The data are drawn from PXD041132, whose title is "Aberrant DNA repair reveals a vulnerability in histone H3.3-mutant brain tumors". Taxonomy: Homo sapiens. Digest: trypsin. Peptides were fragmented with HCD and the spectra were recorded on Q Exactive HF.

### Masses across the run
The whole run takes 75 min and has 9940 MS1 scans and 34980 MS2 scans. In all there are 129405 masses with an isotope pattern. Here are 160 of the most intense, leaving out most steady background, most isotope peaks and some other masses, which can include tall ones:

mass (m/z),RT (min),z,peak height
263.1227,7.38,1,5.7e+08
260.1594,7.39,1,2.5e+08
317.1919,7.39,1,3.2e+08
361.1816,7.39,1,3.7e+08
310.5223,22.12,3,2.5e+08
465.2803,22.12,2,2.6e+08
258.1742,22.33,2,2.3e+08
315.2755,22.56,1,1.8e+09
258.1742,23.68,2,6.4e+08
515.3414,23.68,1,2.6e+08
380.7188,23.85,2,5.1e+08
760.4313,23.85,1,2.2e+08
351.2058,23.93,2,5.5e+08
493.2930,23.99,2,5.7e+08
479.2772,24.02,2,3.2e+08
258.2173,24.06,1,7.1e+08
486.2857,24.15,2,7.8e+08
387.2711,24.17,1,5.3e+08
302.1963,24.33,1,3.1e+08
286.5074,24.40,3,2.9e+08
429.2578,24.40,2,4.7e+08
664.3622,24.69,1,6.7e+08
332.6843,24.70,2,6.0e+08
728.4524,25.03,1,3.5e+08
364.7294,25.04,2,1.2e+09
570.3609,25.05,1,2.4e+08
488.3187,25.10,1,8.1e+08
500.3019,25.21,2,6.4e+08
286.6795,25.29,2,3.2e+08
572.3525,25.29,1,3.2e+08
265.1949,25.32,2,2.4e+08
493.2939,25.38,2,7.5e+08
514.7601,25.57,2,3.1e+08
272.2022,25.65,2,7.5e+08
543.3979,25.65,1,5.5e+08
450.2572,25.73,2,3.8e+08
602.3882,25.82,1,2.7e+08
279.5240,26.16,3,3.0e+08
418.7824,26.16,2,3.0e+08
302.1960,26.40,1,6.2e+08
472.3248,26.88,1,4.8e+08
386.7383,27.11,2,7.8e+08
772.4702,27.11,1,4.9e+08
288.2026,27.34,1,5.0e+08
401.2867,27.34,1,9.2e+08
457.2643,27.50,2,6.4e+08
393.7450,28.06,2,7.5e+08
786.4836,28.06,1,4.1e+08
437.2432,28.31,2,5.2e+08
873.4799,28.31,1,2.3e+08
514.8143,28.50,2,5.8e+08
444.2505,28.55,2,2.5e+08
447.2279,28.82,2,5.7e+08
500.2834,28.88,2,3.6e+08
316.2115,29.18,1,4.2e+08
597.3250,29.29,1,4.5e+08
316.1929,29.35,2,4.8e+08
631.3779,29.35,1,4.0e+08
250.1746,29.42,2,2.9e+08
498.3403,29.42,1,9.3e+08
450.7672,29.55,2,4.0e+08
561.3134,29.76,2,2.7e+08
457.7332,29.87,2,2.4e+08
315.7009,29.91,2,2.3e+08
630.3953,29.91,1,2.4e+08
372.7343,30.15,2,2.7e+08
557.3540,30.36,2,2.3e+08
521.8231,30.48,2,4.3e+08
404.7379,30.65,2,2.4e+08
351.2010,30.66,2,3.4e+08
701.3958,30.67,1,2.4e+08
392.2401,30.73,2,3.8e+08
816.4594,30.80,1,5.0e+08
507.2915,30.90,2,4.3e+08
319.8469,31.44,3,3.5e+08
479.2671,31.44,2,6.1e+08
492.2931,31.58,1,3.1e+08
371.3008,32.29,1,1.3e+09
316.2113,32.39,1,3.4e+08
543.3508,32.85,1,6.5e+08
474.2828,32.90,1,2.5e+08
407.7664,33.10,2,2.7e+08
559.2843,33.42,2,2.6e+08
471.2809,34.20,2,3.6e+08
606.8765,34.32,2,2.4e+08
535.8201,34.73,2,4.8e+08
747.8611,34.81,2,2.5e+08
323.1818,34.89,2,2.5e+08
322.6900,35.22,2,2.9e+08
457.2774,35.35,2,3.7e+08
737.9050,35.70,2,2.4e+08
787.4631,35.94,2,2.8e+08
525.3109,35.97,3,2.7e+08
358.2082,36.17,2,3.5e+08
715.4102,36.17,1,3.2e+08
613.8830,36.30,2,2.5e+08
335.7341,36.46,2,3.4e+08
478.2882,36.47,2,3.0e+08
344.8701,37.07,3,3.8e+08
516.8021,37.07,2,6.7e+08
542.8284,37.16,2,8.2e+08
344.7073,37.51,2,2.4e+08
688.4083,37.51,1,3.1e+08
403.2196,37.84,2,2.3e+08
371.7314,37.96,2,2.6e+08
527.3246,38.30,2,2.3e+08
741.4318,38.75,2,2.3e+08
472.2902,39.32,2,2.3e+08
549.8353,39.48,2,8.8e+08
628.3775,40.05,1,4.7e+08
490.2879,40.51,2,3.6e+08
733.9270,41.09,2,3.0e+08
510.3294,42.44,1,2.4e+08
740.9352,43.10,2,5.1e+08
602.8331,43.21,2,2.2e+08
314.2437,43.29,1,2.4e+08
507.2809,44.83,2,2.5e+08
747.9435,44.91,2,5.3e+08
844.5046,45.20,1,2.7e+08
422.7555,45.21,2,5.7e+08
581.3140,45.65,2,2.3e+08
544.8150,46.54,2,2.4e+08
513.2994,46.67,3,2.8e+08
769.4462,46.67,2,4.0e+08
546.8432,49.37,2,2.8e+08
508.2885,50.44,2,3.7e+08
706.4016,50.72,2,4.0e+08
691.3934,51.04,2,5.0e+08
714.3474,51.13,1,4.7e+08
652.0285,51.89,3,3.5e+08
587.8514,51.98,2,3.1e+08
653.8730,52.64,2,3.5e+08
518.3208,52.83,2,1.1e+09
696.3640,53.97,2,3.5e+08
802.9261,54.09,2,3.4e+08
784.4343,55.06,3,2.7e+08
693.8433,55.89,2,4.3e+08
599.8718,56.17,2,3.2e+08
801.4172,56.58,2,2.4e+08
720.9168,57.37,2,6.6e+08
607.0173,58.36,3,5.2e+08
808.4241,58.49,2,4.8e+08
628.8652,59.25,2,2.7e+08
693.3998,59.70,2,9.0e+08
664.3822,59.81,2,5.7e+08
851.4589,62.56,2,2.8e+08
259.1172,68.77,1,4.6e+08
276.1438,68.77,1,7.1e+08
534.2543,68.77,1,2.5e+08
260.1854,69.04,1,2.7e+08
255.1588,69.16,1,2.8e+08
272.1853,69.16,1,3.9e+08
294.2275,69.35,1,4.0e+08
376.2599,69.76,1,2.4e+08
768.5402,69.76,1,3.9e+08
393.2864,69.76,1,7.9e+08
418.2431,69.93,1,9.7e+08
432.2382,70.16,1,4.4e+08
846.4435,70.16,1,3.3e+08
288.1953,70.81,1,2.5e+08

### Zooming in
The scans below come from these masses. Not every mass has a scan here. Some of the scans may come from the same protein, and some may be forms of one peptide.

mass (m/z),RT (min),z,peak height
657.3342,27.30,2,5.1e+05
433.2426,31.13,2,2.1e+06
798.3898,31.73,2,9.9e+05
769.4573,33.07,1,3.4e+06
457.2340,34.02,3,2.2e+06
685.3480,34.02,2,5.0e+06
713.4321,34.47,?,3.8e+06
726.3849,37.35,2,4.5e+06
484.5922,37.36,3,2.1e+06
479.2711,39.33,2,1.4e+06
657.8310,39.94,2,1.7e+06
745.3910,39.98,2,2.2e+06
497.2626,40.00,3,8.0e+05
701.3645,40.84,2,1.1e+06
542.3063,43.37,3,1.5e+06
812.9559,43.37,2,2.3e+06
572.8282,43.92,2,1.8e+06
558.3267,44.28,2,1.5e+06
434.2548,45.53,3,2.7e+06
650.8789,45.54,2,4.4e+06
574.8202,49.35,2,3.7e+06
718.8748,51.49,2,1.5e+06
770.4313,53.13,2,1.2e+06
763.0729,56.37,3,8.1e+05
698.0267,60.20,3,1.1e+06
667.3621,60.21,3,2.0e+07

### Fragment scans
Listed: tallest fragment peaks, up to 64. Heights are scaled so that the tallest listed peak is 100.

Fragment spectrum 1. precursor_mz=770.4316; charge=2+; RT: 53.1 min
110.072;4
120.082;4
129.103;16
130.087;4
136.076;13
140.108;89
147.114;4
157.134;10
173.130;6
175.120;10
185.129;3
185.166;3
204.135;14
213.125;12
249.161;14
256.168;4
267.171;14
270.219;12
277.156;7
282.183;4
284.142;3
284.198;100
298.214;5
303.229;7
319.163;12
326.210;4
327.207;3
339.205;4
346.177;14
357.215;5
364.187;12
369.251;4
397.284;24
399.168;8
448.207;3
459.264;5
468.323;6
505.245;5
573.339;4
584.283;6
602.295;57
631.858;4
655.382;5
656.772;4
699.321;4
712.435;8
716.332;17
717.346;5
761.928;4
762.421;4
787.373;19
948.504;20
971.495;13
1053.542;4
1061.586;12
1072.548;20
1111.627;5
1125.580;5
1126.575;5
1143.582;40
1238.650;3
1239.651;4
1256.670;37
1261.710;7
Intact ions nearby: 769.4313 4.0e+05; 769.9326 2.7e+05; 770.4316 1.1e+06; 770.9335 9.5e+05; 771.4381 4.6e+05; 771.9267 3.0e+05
Marked peaks: y1-H2O at 129.103, y1-NH3 at 130.087, y1 at 147.114, internal-IA-CO at 157.134, internal-IA at 185.129, y2 at 204.135, internal-K(+56.03)A at 256.168, b2-NH3 at 267.171, internal-K(+56.03)I-CO at 270.219, internal-PW at 284.142, b2 at 284.198, internal-K(+56.03)I at 298.214, y3 at 319.163, internal-ATK(+56.03)-H2O at 339.205, internal-ATK(+56.03) at 357.215, internal-K(+56.03)IA at 369.251, b3 at 397.284, internal-PWD at 399.168, b4 at 468.323, y4 at 505.245, y5-H2O at 584.283, y5 at 602.295, y6-NH3 at 699.321, y6 at 716.332, precursor-NH3++ at 761.928, y7 at 787.373, y8 at 971.495, y9 at 1072.548, y10-H2O at 1125.580, y10-H2O isotope at 1126.575, y10 at 1143.582, y11-H2O at 1238.650, y11-NH3 at 1239.651, y11 at 1256.670
Possible identities:
* VK(+56.03)IATK(+56.03)ANPWDGK | fairly high, 90%
Source protein: Aflatoxin B1 aldehyde reductase member 2 (AKR7A2, O43488)

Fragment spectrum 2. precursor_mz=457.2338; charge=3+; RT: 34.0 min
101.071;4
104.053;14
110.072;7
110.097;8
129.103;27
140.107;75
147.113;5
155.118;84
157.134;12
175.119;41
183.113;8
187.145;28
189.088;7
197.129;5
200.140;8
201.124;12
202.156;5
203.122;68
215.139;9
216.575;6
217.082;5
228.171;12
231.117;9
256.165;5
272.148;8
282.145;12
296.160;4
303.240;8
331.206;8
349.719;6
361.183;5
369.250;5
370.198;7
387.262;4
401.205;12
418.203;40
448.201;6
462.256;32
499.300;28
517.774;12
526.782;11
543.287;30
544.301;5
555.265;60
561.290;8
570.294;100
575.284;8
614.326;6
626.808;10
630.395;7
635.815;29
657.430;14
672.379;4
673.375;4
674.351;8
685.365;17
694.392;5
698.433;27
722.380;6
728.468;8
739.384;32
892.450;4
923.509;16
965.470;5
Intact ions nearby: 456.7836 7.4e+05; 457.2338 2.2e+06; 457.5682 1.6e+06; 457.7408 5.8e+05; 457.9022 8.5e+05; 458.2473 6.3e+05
Marked peaks: Imm-M at 104.053, Imm-H at 110.072, y1 at 175.119, internal-SE-CO at 189.088, a2 at 203.122, internal-SE at 217.082, b2 at 231.117, y3 at 361.183, internal-K(+56.03)K(+56.03) at 369.250, y6++ at 370.198, internal-SEK(+56.03) at 401.205, y4 at 418.203, y7++ at 462.256, y8-H2O++ at 517.774, y8++ at 526.782, y5 at 555.265, y9-H2O++ at 561.290, y9++ at 570.294, y10-H2O++ at 626.808, y10++ at 635.815, y6 at 739.384, y7 at 923.509
Possible identities:
* VMSEK(+56.03)K(+56.03)HGADR | fairly high, 90%
Source protein: Protein phosphatase 1A (PPM1A, P35813)

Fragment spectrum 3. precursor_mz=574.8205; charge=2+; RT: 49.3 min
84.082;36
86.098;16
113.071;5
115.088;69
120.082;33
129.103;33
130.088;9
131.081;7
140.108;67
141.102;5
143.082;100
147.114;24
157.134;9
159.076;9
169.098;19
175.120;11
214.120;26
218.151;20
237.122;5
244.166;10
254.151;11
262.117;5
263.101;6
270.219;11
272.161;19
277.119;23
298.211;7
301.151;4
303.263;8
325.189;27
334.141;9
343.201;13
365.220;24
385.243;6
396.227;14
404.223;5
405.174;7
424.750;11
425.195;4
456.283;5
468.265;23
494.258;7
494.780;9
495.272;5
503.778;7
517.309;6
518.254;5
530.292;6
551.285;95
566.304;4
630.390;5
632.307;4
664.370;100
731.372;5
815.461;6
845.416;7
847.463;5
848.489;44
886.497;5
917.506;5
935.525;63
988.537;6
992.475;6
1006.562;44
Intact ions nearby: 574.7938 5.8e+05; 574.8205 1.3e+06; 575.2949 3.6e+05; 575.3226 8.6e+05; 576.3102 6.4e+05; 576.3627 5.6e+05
Marked peaks: Imm-K-NH3 at 84.082, Imm-L/I at 86.098, a2 at 115.088, Imm-F at 120.082, y1-H2O at 129.103, y1-NH3 at 130.088, internal-AS-CO at 131.081, b2 at 143.082, y1 at 147.114, internal-AS at 159.076, b3 at 214.120, y2 at 218.151, internal-SK(+56.03)-CO at 244.166, internal-SK(+56.03)-H2O at 254.151, internal-K(+56.03)L-CO at 270.219, internal-SK(+56.03) at 272.161, internal-EF at 277.119, internal-K(+56.03)L at 298.211, b4 at 301.151, internal-ASK(+56.03)-H2O at 325.189, internal-GEF at 334.141, internal-ASK(+56.03) at 343.201, y3 at 365.220, y7++ at 424.750, internal-ASK(+56.03)L at 456.283, y8++ at 468.265, y4 at 494.258, y9-H2O++ at 494.780, y9-NH3++ at 495.272, y10-H2O++ at 530.292, y5 at 551.285, precursor-NH3++ at 566.304, y6 at 664.370, y7 at 848.489, y8-H2O at 917.506, y8 at 935.525, y9 at 1006.562
Possible identities:
* AAASK(+56.03)LGEFAK | fairly high, 90%
Source protein: Serine/threonine-protein phosphatase 2A 65 kDa regulatory subunit A alpha isoform (PPP2R1A, P30153) (or a close relative)

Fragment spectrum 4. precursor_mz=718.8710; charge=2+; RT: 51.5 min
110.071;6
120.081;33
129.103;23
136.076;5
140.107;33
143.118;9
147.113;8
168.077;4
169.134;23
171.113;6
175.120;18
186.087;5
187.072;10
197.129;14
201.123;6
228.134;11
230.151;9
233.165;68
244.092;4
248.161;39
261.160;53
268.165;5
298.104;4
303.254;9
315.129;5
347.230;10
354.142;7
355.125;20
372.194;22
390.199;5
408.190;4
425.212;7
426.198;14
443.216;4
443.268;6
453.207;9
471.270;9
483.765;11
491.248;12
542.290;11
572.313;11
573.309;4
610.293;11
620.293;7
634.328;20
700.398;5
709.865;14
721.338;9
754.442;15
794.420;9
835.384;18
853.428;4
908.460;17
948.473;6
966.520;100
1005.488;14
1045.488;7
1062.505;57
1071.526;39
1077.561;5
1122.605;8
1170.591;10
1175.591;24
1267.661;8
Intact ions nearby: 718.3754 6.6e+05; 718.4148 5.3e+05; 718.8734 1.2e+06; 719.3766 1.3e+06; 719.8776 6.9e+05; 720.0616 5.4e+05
Marked peaks: Imm-H at 110.071, b2-H2O at 168.077, y1 at 175.120, b2 at 186.087, internal-GEG at 244.092, b3-NH3 at 298.104, b3 at 315.129, b4-H2O at 354.142, b4-NH3 at 355.125, b5-H2O at 453.207, y8++ at 483.765, y4 at 542.290, precursor-H2O++ at 709.865, y6 at 754.442, y8 at 966.520, y10 at 1122.605
Possible identities:
* QGEGVPDLVHVMR | fairly high, 90%
Source protein: Protein phosphatase 1A (PPM1A, P35813)

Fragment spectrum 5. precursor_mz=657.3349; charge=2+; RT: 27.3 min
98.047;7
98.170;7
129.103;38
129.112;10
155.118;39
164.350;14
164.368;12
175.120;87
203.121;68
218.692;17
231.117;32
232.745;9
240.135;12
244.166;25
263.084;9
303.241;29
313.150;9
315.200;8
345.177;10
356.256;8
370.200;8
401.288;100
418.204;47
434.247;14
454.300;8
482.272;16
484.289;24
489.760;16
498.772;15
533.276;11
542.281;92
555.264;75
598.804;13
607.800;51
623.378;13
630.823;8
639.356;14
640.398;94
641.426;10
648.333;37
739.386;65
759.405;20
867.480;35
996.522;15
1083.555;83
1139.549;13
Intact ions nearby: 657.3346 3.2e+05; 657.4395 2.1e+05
Compared with scan 2, the neutral mass is about 56.02 Da lighter. Shared peaks include scan 2's b2, y1, y4, y5, y6 and y6++. Moved by the same mass, divided by the ion's charge: that scan's y7 to 867.480, y7++ to 434.247, y9++ to 542.281, y10++ to 607.800.
Marked peaks: Imm-R at 129.112, y1 at 175.120, a2 at 203.121, b2 at 231.117, internal-SEK at 345.177, y6++ at 370.200, y4 at 418.204, y7++ at 434.247, y8-H2O++ at 489.760, y9-H2O++ at 533.276, y9++ at 542.281, y5 at 555.264, y10++ at 607.800, precursor-H2O++ at 648.333, y6 at 739.386, b6 at 759.405, y7 at 867.480, y8 at 996.522, y9 at 1083.555, b10 at 1139.549
Possible identities:
* VMSEKK(+56.03)HGADR | fairly high, 90%
Source protein: Protein phosphatase 1A (PPM1A, P35813)

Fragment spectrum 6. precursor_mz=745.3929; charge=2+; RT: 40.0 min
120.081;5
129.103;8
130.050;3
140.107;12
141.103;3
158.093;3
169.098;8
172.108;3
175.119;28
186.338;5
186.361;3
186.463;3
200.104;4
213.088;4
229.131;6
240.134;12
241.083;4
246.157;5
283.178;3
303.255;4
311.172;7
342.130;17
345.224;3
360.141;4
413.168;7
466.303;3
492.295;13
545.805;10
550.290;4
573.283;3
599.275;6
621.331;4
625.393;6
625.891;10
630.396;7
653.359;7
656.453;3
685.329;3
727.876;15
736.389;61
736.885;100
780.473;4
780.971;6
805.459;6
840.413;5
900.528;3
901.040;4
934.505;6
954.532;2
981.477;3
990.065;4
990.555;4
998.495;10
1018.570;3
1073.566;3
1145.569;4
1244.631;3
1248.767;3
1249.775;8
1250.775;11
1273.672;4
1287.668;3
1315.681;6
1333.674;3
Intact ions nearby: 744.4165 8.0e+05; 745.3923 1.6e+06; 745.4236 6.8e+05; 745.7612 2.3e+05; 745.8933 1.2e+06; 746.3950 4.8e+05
Marked peaks: Imm-F at 120.081, y1-NH3 at 158.093, a2 at 172.108, y1 at 175.119, b2 at 200.104, y2-NH3 at 229.131, y2 at 246.157, y3 at 345.224, y4 at 492.295, y8++ at 545.805, b9++ at 573.283, b6 at 685.329, precursor-H2O++ at 736.389, precursor-NH3++ at 736.885, y6 at 805.459, y7 at 934.505, b8 at 998.495, b9 at 1145.569, b10 at 1244.631
Possible identities:
* QAAEREK(+56.03)EFVAR | fairly high, 90%
Source protein: Syntaxin-7 (STX7, O15400)

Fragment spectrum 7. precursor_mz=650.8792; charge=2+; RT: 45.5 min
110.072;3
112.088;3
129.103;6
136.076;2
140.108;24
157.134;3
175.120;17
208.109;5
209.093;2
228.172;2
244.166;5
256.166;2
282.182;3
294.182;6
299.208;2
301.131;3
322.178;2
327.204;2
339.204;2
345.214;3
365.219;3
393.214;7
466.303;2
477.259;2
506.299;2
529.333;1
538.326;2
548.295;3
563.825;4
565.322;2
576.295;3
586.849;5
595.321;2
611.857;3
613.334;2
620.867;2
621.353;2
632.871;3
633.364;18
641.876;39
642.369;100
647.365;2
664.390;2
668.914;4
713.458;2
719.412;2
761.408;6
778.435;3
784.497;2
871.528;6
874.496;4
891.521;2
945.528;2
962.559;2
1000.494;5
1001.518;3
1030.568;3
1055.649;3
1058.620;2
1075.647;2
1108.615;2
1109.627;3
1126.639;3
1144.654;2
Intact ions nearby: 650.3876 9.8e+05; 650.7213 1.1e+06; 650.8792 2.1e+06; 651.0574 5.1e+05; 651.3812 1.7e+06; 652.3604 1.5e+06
Marked peaks: Imm-R-NH3 at 112.088, Imm-Y at 136.076, y1 at 175.120, b2-H2O at 208.109, b2-NH3 at 209.093, internal-PLA at 282.182, b3-NH3 at 322.178, internal-LNV at 327.204, b3 at 339.204, b4-NH3 at 393.214, y3-NH3 at 477.259, b5-NH3 at 506.299, y9++ at 538.326, y4-NH3 at 548.295, b10++ at 563.825, y4 at 565.322, y10++ at 586.849, precursor-H2O++ at 641.876, precursor-NH3++ at 642.369, y5-NH3 at 647.365, y5 at 664.390, b7-NH3 at 719.412, y6-NH3 at 761.408, y6 at 778.435, y7-NH3 at 874.496, y7 at 891.521, y8-NH3 at 945.528, y8 at 962.559, y9-NH3 at 1058.620, y9 at 1075.647, b10-NH3 at 1109.627, b10 at 1126.639
Possible identities:
* QPLALNVAYRR | high, 99%
Source protein: Interleukin enhancer-binding factor 2 (ILF2, Q12905)

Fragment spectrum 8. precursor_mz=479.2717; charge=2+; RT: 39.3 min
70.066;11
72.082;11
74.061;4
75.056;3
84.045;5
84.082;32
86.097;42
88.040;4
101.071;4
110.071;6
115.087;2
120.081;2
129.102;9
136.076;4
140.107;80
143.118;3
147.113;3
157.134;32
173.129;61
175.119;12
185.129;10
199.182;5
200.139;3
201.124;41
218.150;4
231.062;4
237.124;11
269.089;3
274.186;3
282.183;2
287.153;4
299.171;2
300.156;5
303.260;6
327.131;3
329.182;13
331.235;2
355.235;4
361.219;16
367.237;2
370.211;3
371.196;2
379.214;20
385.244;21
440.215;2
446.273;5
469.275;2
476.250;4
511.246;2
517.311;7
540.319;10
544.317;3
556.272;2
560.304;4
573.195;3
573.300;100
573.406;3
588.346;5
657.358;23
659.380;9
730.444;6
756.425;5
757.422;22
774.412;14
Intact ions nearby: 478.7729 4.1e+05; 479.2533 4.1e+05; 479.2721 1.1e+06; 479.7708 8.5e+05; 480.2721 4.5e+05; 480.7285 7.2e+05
Marked peaks: Imm-P at 70.066, Imm-V at 72.082, Imm-L/I at 86.097, Imm-D at 88.040, a2 at 173.129, y1 at 175.119, b2 at 201.124, y2 at 274.186, internal-K(+56.03)P at 282.183, y5++ at 287.153, y3 at 361.219, b3-H2O at 367.237, y6-H2O++ at 370.211, y6++ at 379.214, b3 at 385.244, y4 at 476.250, y5-NH3 at 556.272, y5 at 573.300, y6 at 757.422
Possible identities:
* SLK(+56.03)PDSVR | fairly high, 90%
Source protein: Aflatoxin B1 aldehyde reductase member 2 (AKR7A2, O43488) (or a close relative)

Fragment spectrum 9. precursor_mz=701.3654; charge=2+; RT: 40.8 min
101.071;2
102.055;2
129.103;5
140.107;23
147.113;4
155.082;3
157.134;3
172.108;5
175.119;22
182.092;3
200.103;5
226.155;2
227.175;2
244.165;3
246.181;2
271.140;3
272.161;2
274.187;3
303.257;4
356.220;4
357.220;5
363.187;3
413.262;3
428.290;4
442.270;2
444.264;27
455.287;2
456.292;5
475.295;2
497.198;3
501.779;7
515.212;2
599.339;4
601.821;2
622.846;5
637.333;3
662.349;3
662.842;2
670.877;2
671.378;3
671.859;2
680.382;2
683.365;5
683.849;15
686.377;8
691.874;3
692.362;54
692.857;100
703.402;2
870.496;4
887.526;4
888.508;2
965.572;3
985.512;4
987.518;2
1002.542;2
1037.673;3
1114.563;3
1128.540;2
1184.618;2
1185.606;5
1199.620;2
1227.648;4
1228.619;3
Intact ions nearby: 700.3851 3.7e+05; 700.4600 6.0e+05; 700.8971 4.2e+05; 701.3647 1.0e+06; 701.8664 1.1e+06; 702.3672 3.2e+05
Marked peaks: a1 at 101.071, Imm-E at 102.055, a2 at 172.108, y1 at 175.119, b2-H2O at 182.092, b2 at 200.103, internal-K(+56.03)S-CO at 244.165, b3 at 271.140, internal-K(+56.03)S at 272.161, y2 at 274.187, y3-NH3 at 413.262, y6++ at 444.264, b5-H2O at 497.198, y7++ at 501.779, b5 at 515.212, y4-NH3 at 599.339, y9++ at 601.821, y10++ at 637.333, y5-NH3 at 686.377, precursor-H2O++ at 692.362, precursor-NH3++ at 692.857, y5 at 703.402, y6-NH3 at 870.496, y6 at 887.526, y7-NH3 at 985.512, y7 at 1002.542, y8-NH3 at 1114.563, b9 at 1128.540, y9-H2O at 1184.618, y9-NH3 at 1185.606
Possible identities:
* QAAEDK(+56.03)SWRVR | fairly high, 90%
Source protein: Serine/threonine-protein phosphatase 2A 65 kDa regulatory subunit A alpha isoform (PPP2R1A, P30153) (or a close relative)

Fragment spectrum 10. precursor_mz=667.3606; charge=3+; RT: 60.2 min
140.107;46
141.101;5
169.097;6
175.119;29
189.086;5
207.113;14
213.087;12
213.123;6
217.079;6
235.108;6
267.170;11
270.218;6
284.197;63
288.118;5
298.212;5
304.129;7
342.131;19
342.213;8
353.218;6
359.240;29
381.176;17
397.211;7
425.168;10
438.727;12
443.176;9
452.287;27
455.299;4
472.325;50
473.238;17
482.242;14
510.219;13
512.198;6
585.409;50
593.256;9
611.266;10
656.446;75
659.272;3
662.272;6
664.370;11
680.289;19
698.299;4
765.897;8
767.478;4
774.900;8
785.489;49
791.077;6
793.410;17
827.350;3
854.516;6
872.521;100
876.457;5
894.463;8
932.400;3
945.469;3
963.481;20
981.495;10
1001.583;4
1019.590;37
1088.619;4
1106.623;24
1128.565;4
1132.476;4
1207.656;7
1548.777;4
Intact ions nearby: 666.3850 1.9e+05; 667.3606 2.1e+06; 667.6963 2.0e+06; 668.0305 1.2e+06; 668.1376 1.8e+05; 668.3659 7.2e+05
Marked peaks: internal-PA at 169.097, y1 at 175.119, internal-TS at 189.086, internal-SF-CO at 207.113, internal-PD at 213.087, internal-SF at 235.108, b2-NH3 at 267.170, internal-LK(+56.03)-CO at 270.218, b2 at 284.197, internal-SEA at 288.118, internal-LK(+56.03) at 298.212, internal-PDE at 342.131, y2-NH3 at 342.213, internal-K(+56.03)PA at 353.218, y2 at 359.240, internal-PAPD at 381.176, b7++ at 397.211, b8-H2O++ at 438.727, internal-PDET at 443.176, b4 at 452.287, y3-NH3 at 455.299, y3 at 472.325, b9-H2O++ at 482.242, internal-PAPDE at 510.219, y4 at 585.409, internal-PAPDET at 611.266, y5 at 656.446, b6 at 664.370, y13-H2O++ at 765.897, y6-H2O at 767.478, y13++ at 774.900, y6 at 785.489, b7 at 793.410, y7-H2O at 854.516, y7 at 872.521, b8 at 894.463, b9-H2O at 963.481, b9 at 981.495, y8-H2O at 1001.583, y8 at 1019.590, y9-H2O at 1088.619, y9 at 1106.623, b10 at 1128.565
Possible identities:
* VK(+56.03)PAPDETSFSEALLK(+56.03)R | medium, 80%
Source protein: Interleukin enhancer-binding factor 2 (ILF2, Q12905), if the peptide is right

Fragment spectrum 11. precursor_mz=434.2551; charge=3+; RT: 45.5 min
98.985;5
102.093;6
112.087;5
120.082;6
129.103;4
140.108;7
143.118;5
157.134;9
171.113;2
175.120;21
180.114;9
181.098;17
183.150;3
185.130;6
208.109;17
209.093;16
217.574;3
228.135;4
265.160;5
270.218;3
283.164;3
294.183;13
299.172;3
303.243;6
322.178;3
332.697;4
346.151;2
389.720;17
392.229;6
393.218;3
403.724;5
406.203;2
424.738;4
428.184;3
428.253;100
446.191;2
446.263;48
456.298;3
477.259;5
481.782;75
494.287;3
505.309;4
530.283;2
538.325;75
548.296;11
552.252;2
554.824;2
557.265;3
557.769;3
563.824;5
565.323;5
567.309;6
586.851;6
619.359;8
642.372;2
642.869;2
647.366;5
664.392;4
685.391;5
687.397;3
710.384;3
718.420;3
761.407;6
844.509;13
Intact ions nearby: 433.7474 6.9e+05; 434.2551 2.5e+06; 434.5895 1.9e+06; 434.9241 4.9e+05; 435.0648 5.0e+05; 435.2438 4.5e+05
The same neutral mass as scan 7, in a different charge state and at about the same time. Shared peaks include scan 7's b10++, y1, y4, y5, y9++ and y10++.
Marked peaks: Imm-R-NH3 at 112.087, internal-VA-CO at 143.118, internal-LA-CO at 157.134, internal-VA at 171.113, y1 at 175.120, internal-LA at 185.130, b2-H2O at 208.109, b2-NH3 at 209.093, internal-LN at 228.135, y4++ at 283.164, internal-ALN at 299.172, b3-NH3 at 322.178, y5++ at 332.697, y6++ at 389.720, b4-H2O at 392.229, b4-NH3 at 393.218, precursor-H2O+++ at 428.253, y7++ at 446.263, y3-NH3 at 477.259, y8++ at 481.782, y3 at 494.287, y9++ at 538.325, y4-NH3 at 548.296, b10-H2O++ at 554.824, b10++ at 563.824, y4 at 565.323, y10++ at 586.851, b6-H2O at 619.359, y5-NH3 at 647.366, y5 at 664.392, y6-NH3 at 761.407
Possible identities:
* QPLALNVAYRR | high, 99%
Source protein: Interleukin enhancer-binding factor 2 (ILF2, Q12905)

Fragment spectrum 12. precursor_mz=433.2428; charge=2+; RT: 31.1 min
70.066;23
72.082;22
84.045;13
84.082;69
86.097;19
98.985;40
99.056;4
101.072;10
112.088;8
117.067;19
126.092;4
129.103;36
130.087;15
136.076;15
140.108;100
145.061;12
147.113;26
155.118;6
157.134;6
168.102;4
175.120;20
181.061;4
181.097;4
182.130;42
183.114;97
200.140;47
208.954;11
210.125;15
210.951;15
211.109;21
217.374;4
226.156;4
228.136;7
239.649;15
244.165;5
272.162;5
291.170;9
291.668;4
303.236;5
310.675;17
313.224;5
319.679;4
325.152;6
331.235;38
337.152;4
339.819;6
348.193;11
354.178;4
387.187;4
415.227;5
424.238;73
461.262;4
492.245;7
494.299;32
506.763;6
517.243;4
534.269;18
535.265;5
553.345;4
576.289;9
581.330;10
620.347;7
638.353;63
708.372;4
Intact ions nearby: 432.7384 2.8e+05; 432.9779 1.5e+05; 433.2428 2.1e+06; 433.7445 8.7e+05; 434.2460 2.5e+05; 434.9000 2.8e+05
Marked peaks: Imm-V at 72.082, Imm-Q-NH3 at 84.045, Imm-K-NH3 at 84.082, a1 at 101.072, y1-H2O at 129.103, y1-NH3 at 130.087, Imm-Y at 136.076, y1 at 147.113, a2 at 200.140, b2-H2O at 210.125, b2-NH3 at 211.109, b2 at 228.136, y4++ at 291.170, y5-H2O++ at 310.675, y2-H2O at 313.224, y5++ at 319.679, y2 at 331.235, b4-H2O at 354.178, precursor-H2O++ at 424.238, internal-GSYK(+56.03) at 492.245, y3 at 494.299, b5-H2O at 517.243, y4 at 581.330, y5-H2O at 620.347, y5 at 638.353
Possible identities:
* QVGSYK(+56.03)K | fairly high, 90%
Source protein: Interleukin enhancer-binding factor 2 (ILF2, Q12905)

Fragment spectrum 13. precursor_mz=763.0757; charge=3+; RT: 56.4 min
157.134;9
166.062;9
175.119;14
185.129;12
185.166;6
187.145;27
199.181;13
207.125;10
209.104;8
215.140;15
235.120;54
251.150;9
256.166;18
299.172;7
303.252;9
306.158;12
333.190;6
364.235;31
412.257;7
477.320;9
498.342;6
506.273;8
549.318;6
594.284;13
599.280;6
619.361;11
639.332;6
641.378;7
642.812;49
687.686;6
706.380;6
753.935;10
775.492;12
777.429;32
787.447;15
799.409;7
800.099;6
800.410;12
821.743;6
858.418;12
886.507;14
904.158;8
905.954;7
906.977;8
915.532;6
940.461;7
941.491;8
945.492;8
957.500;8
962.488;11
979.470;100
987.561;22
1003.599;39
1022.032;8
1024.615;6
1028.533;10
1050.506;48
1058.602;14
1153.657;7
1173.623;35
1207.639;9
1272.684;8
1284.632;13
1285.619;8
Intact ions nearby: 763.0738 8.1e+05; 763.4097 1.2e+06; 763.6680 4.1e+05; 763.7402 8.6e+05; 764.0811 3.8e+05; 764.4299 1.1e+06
Marked peaks: y1 at 175.119, a2 at 199.181, internal-PH-CO at 207.125, internal-HA at 209.104, internal-PH at 235.120, internal-IH at 251.150, internal-NK(+56.03) at 299.172, internal-PHA at 306.158, b3 at 364.235, internal-LNK(+56.03) at 412.257, b4 at 477.320, internal-HLNK(+56.03) at 549.318, y10++ at 594.284, b10++ at 619.361, y5 at 639.332, y11++ at 642.812, y17+++ at 687.686, b6 at 775.492, y15++ at 905.954, y16++ at 962.488, y8 at 979.470, b8 at 1003.599, y17-H2O++ at 1022.032, b17++ at 1028.533, y9 at 1050.506, y11 at 1284.632
Possible identities:
* LIHLNK(+56.03)IDPHAPNEMLYGR | fairly high, 85%
Source protein: Glutathione S-transferase LANCL1 (LANCL1, O43813)

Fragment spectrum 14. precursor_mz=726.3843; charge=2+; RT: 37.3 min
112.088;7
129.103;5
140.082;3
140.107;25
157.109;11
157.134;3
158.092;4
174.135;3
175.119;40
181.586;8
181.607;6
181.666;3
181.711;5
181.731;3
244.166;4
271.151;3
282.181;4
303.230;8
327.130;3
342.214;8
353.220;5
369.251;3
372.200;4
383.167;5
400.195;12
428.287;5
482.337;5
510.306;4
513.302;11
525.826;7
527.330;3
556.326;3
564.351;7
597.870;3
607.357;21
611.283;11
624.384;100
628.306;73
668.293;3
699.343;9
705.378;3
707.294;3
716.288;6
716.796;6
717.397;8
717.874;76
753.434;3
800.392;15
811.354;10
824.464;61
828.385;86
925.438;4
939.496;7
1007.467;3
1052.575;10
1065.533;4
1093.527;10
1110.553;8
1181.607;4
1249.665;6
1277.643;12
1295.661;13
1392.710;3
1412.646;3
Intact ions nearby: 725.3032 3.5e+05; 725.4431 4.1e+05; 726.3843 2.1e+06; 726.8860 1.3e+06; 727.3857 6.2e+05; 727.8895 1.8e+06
Marked peaks: Imm-R-NH3 at 112.088, y1-H2O at 157.109, y1-NH3 at 158.092, y1 at 175.119, b2 at 271.151, y2-NH3 at 342.214, internal-PAK(+56.03) at 353.220, a3 at 372.200, b3-NH3 at 383.167, b3 at 400.195, y4-NH3 at 510.306, y4 at 527.330, y5-NH3 at 607.357, b5-NH3 at 611.283, y5 at 624.384, b5 at 628.306, b6 at 699.343, precursor-NH3++ at 717.874, y6 at 753.434, a7 at 800.392, b7-NH3 at 811.354, y7 at 824.464, b7 at 828.385, b8 at 925.438, y8 at 939.496, y9 at 1052.575, a10 at 1065.533, b10 at 1093.527, y10 at 1181.607, b11 at 1277.643, y11 at 1295.661
Possible identities:
* RNEIDAEPPAK(+56.03)R | fairly high, 90%
Source protein: Ribosome biogenesis protein BRX1 homolog (BRIX1, Q8TDN6)

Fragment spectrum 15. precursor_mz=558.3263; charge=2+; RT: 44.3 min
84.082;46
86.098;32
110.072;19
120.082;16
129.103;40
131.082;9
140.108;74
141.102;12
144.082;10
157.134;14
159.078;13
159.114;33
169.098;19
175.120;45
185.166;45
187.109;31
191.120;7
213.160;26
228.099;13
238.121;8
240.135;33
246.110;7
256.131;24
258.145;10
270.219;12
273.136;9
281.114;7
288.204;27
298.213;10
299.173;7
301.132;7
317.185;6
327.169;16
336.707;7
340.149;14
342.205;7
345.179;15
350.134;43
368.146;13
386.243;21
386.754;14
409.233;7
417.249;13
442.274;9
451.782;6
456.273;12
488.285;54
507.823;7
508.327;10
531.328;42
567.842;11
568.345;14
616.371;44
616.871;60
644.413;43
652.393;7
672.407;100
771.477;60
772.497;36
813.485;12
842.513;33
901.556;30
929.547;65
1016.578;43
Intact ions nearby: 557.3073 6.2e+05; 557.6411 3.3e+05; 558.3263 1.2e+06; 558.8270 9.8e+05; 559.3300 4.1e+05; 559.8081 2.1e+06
Marked peaks: Imm-L/I at 86.098, internal-SA-CO at 131.082, internal-SA at 159.078, a2 at 159.114, b2-H2O at 169.098, y1 at 175.120, b2 at 187.109, internal-SSA-H2O at 228.099, internal-SAV-H2O at 240.135, internal-SSA at 246.110, b3-H2O at 256.131, internal-SAV at 258.145, y2 at 288.204, a4 at 317.185, b4-H2O at 327.169, y5++ at 336.707, b4 at 345.179, y6++ at 386.243, y3 at 417.249, y8-H2O++ at 456.273, y4 at 488.285, y5 at 672.407, y6 at 771.477, y7 at 842.513, y8 at 929.547, y9 at 1016.578
Possible identities:
* VSSAVK(+56.03)AELR | fairly high, 90%
Source protein: Serine/threonine-protein phosphatase 2A 65 kDa regulatory subunit A alpha isoform (PPP2R1A, P30153)

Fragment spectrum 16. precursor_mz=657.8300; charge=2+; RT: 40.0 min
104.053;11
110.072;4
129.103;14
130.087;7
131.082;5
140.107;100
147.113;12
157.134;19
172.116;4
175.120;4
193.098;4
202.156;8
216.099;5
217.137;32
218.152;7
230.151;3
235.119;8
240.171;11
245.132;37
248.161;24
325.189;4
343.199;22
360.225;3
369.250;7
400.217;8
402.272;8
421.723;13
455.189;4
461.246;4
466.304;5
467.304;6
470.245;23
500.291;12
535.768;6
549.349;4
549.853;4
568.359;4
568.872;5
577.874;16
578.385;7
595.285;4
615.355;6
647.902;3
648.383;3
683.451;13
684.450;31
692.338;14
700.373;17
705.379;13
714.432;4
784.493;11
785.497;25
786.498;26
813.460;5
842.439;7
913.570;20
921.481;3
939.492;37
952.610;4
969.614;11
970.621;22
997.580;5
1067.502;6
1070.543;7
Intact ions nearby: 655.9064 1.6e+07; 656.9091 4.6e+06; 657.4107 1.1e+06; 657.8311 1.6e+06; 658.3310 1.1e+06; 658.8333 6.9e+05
Marked peaks: Imm-M at 104.053, Imm-H at 110.072, y1-H2O at 129.103, y1-NH3 at 130.087, y1 at 147.113, a2 at 217.137, y2-H2O at 230.151, b2 at 245.132, y2 at 248.161, internal-SK(+56.03)A-H2O at 325.189, internal-SK(+56.03)A at 343.199, y7++ at 421.723, y8-H2O++ at 461.246, y8++ at 470.245, y9++ at 535.768, internal-PHSK(+56.03)AD at 692.338, y6 at 705.379, y7 at 842.439, y8-H2O at 921.481, y8 at 939.492, b9 at 1067.502
Possible identities:
* MLMPHSK(+56.03)ADTK | fairly high, 85%
Source protein: Ribosome biogenesis protein BRX1 homolog (BRIX1, Q8TDN6)

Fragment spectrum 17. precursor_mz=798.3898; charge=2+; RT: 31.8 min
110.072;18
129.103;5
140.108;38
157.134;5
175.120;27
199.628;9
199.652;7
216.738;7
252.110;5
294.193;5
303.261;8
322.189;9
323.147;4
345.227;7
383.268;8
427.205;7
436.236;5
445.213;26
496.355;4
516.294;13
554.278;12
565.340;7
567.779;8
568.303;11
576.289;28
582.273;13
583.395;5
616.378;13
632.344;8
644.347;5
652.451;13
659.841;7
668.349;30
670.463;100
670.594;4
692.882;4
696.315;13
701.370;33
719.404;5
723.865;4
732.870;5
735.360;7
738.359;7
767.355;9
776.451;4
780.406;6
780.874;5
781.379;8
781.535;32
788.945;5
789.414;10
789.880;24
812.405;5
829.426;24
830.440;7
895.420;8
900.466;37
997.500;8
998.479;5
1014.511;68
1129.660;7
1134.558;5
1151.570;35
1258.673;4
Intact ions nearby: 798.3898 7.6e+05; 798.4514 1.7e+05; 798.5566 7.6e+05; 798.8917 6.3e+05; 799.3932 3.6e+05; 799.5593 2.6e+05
Marked peaks: Imm-H at 110.072, y1 at 175.120, internal-HN at 252.110, internal-K(+56.03)H-CO at 294.193, internal-K(+56.03)H at 322.189, internal-HNA at 323.147, y3 at 345.227, b3-H2O at 427.205, b3 at 445.213, y5 at 516.294, a4 at 554.278, y11-NH3++ at 567.779, y11++ at 576.289, b4 at 582.273, y6 at 644.347, y12-NH3++ at 659.841, y12++ at 668.349, b5 at 696.315, y7 at 701.370, y13-H2O++ at 723.865, y13++ at 732.870, b6 at 767.355, precursor-NH3++ at 789.880, y8-NH3 at 812.405, y8 at 829.426, b7 at 895.420, y9 at 900.466, y10 at 1014.511, y11 at 1151.570
Possible identities:
* MEK(+56.03)HNAQGQGNGLR | fairly high, 90%
Source protein: Protein phosphatase 1A (PPM1A, P35813)

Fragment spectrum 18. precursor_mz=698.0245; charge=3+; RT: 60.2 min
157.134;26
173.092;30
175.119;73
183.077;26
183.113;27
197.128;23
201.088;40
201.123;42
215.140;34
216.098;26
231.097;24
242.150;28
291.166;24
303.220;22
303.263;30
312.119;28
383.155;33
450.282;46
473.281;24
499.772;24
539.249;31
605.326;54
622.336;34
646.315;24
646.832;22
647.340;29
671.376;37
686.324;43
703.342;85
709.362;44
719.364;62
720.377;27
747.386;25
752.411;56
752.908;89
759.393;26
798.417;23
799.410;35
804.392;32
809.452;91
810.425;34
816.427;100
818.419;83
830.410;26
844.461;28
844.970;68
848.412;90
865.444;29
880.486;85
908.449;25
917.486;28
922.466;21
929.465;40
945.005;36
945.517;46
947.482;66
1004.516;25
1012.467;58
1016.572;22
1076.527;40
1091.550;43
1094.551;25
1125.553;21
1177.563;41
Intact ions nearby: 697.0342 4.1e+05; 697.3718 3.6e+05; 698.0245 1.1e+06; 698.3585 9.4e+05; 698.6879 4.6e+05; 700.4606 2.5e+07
Marked peaks: y3 at 291.166, b9-H2O++ at 499.772, b5-NH3 at 539.249, y7 at 605.326, b6 at 703.342, y8 at 719.364, b7-H2O at 798.417, b7 at 816.427, y9-H2O at 830.410, y9 at 848.412, y10-H2O at 929.465, y10 at 947.482, y11 at 1076.527, y12 at 1177.563
Possible identities:
* QK(+56.03)GADFLVTEVENGGSLGSK | low, 40%
Source protein: Pyruvate kinase PKM (PKM, P14618), if the peptide is right

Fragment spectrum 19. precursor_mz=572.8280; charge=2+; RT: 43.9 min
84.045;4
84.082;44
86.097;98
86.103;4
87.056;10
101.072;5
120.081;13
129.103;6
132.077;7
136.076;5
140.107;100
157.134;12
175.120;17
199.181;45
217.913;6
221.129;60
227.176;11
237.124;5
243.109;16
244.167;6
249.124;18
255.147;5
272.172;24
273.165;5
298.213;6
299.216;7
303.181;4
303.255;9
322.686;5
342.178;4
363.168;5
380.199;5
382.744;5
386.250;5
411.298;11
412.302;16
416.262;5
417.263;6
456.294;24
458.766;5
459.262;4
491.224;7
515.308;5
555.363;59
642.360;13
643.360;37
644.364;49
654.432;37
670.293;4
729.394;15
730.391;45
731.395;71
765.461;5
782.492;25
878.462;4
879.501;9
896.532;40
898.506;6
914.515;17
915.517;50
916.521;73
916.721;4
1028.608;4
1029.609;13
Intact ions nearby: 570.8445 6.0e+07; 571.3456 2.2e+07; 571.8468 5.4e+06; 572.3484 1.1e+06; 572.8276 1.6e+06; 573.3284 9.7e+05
Marked peaks: Imm-Q-NH3 at 84.045, Imm-N at 87.056, Imm-Q at 101.072, Imm-F at 120.081, y1 at 175.120, a2 at 221.129, b2 at 249.124, y2-NH3 at 255.147, y2 at 272.172, internal-NQV at 342.178, b3 at 363.168, y3 at 456.294, b4 at 491.224, y4 at 555.363, y5 at 654.432, y6-NH3 at 765.461, y6 at 782.492, y7-NH3 at 879.501, y7 at 896.532
Possible identities:
* TFNQVVK(+56.03)PR | fairly high, 90%
Source protein: G-patch domain and KOW motifs-containing protein (GPKOW, Q92917)

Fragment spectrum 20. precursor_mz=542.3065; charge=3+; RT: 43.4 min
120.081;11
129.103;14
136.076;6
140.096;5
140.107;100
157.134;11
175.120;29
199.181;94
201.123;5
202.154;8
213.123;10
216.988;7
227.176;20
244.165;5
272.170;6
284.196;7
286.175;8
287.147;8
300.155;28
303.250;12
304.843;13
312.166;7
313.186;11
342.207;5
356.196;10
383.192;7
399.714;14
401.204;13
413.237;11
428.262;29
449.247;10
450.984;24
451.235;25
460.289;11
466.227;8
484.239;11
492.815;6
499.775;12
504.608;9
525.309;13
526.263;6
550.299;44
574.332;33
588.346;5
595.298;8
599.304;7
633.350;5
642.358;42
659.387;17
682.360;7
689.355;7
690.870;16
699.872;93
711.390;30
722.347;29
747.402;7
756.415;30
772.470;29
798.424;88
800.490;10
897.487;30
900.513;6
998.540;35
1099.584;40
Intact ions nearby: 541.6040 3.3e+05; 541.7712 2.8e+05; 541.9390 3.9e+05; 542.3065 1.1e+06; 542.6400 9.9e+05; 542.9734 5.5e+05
Marked peaks: y1 at 175.120, a2 at 199.181, internal-TV at 201.123, b2 at 227.176, internal-K(+56.03)T at 286.175, internal-DK(+56.03) at 300.155, b3 at 342.207, y5++ at 356.196, internal-DK(+56.03)T-H2O at 383.192, y6++ at 399.714, internal-DK(+56.03)T at 401.204, internal-LDK(+56.03) at 413.237, y7++ at 449.247, y3 at 460.289, y8++ at 499.775, y12+++ at 504.608, y9++ at 550.299, y4 at 574.332, y10-H2O++ at 633.350, y10++ at 642.358, y11-H2O++ at 690.870, y11++ at 699.872, y5 at 711.390, y12-H2O++ at 747.402, y12++ at 756.415, y6 at 798.424, y7 at 897.487, y8 at 998.540, y9 at 1099.584
Possible identities:
* LLDK(+56.03)TTVSHNTK(+56.03)R | fairly high, 90%
Source protein: NADH-cytochrome b5 reductase 1 (CYB5R1, Q9UHQ9)

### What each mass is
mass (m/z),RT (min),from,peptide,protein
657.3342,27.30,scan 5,VMSEKK(+56.03)HGADR,PPM1A
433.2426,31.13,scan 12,QVGSYK(+56.03)K,ILF2
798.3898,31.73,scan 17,MEK(+56.03)HNAQGQGNGLR,PPM1A
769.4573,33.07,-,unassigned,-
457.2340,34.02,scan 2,VMSEK(+56.03)K(+56.03)HGADR,PPM1A
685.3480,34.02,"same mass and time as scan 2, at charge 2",VMSEK(+56.03)K(+56.03)HGADR,PPM1A
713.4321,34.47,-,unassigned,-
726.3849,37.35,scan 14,RNEIDAEPPAK(+56.03)R,BRIX1
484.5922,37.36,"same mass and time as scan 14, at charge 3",RNEIDAEPPAK(+56.03)R,BRIX1
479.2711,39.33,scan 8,SLK(+56.03)PDSVR,AKR7A2 (or a close relative)
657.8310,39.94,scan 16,MLMPHSK(+56.03)ADTK,BRIX1
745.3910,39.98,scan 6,QAAEREK(+56.03)EFVAR,STX7
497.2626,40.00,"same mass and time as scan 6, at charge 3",QAAEREK(+56.03)EFVAR,STX7
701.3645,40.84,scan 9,QAAEDK(+56.03)SWRVR,PPP2R1A (or a close relative)
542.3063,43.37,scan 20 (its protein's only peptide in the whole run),LLDK(+56.03)TTVSHNTK(+56.03)R,CYB5R1 (rests on one peptide)
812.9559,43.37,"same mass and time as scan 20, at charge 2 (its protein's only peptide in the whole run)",LLDK(+56.03)TTVSHNTK(+56.03)R,CYB5R1 (rests on one peptide)
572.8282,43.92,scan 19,TFNQVVK(+56.03)PR,GPKOW
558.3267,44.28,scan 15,VSSAVK(+56.03)AELR,PPP2R1A
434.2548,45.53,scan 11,QPLALNVAYRR,ILF2
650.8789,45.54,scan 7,QPLALNVAYRR,ILF2
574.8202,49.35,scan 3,AAASK(+56.03)LGEFAK,PPP2R1A (or a close relative)
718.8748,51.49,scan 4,QGEGVPDLVHVMR,PPM1A
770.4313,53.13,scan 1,VK(+56.03)IATK(+56.03)ANPWDGK,AKR7A2
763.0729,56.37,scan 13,LIHLNK(+56.03)IDPHAPNEMLYGR,LANCL1
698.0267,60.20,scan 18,QK(+56.03)GADFLVTEVENGGSLGSK (only a guess),"PKM, if the peptide is right"
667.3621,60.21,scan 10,VK(+56.03)PAPDETSFSEALLK(+56.03)R (uncertain),"ILF2, if the peptide is right"

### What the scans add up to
- Scans 1 and 8: 2 peptides of Aflatoxin B1 aldehyde reductase member 2 (AKR7A2, O43488). These scans cover residues 100-120 of its 359 residues. 1 of the peptides could also come from a close relative.
- Scans 2, 4, 5 and 17: 3 peptides of Protein phosphatase 1A (PPM1A, P35813). These scans cover residues 10-23, 114-124 and 323-335 of its 382 residues.
- Scans 3, 9 and 15: 3 peptides of Serine/threonine-protein phosphatase 2A 65 kDa regulatory subunit A alpha isoform (PPP2R1A, P30153). These scans cover residues 158-167, 184-194 and 250-260 of its 589 residues. 2 of the peptides could also come from a close relative.
- Scans 7, 11 and 12: 2 peptides of Interleukin enhancer-binding factor 2 (ILF2, Q12905). These scans cover residues 104-110 and 260-270 of its 390 residues. Scan 10 may belong here too.
- Scans 14 and 16: 2 peptides of Ribosome biogenesis protein BRX1 homolog (BRIX1, Q8TDN6). These scans cover residues 21-32 and 83-93 of its 353 residues.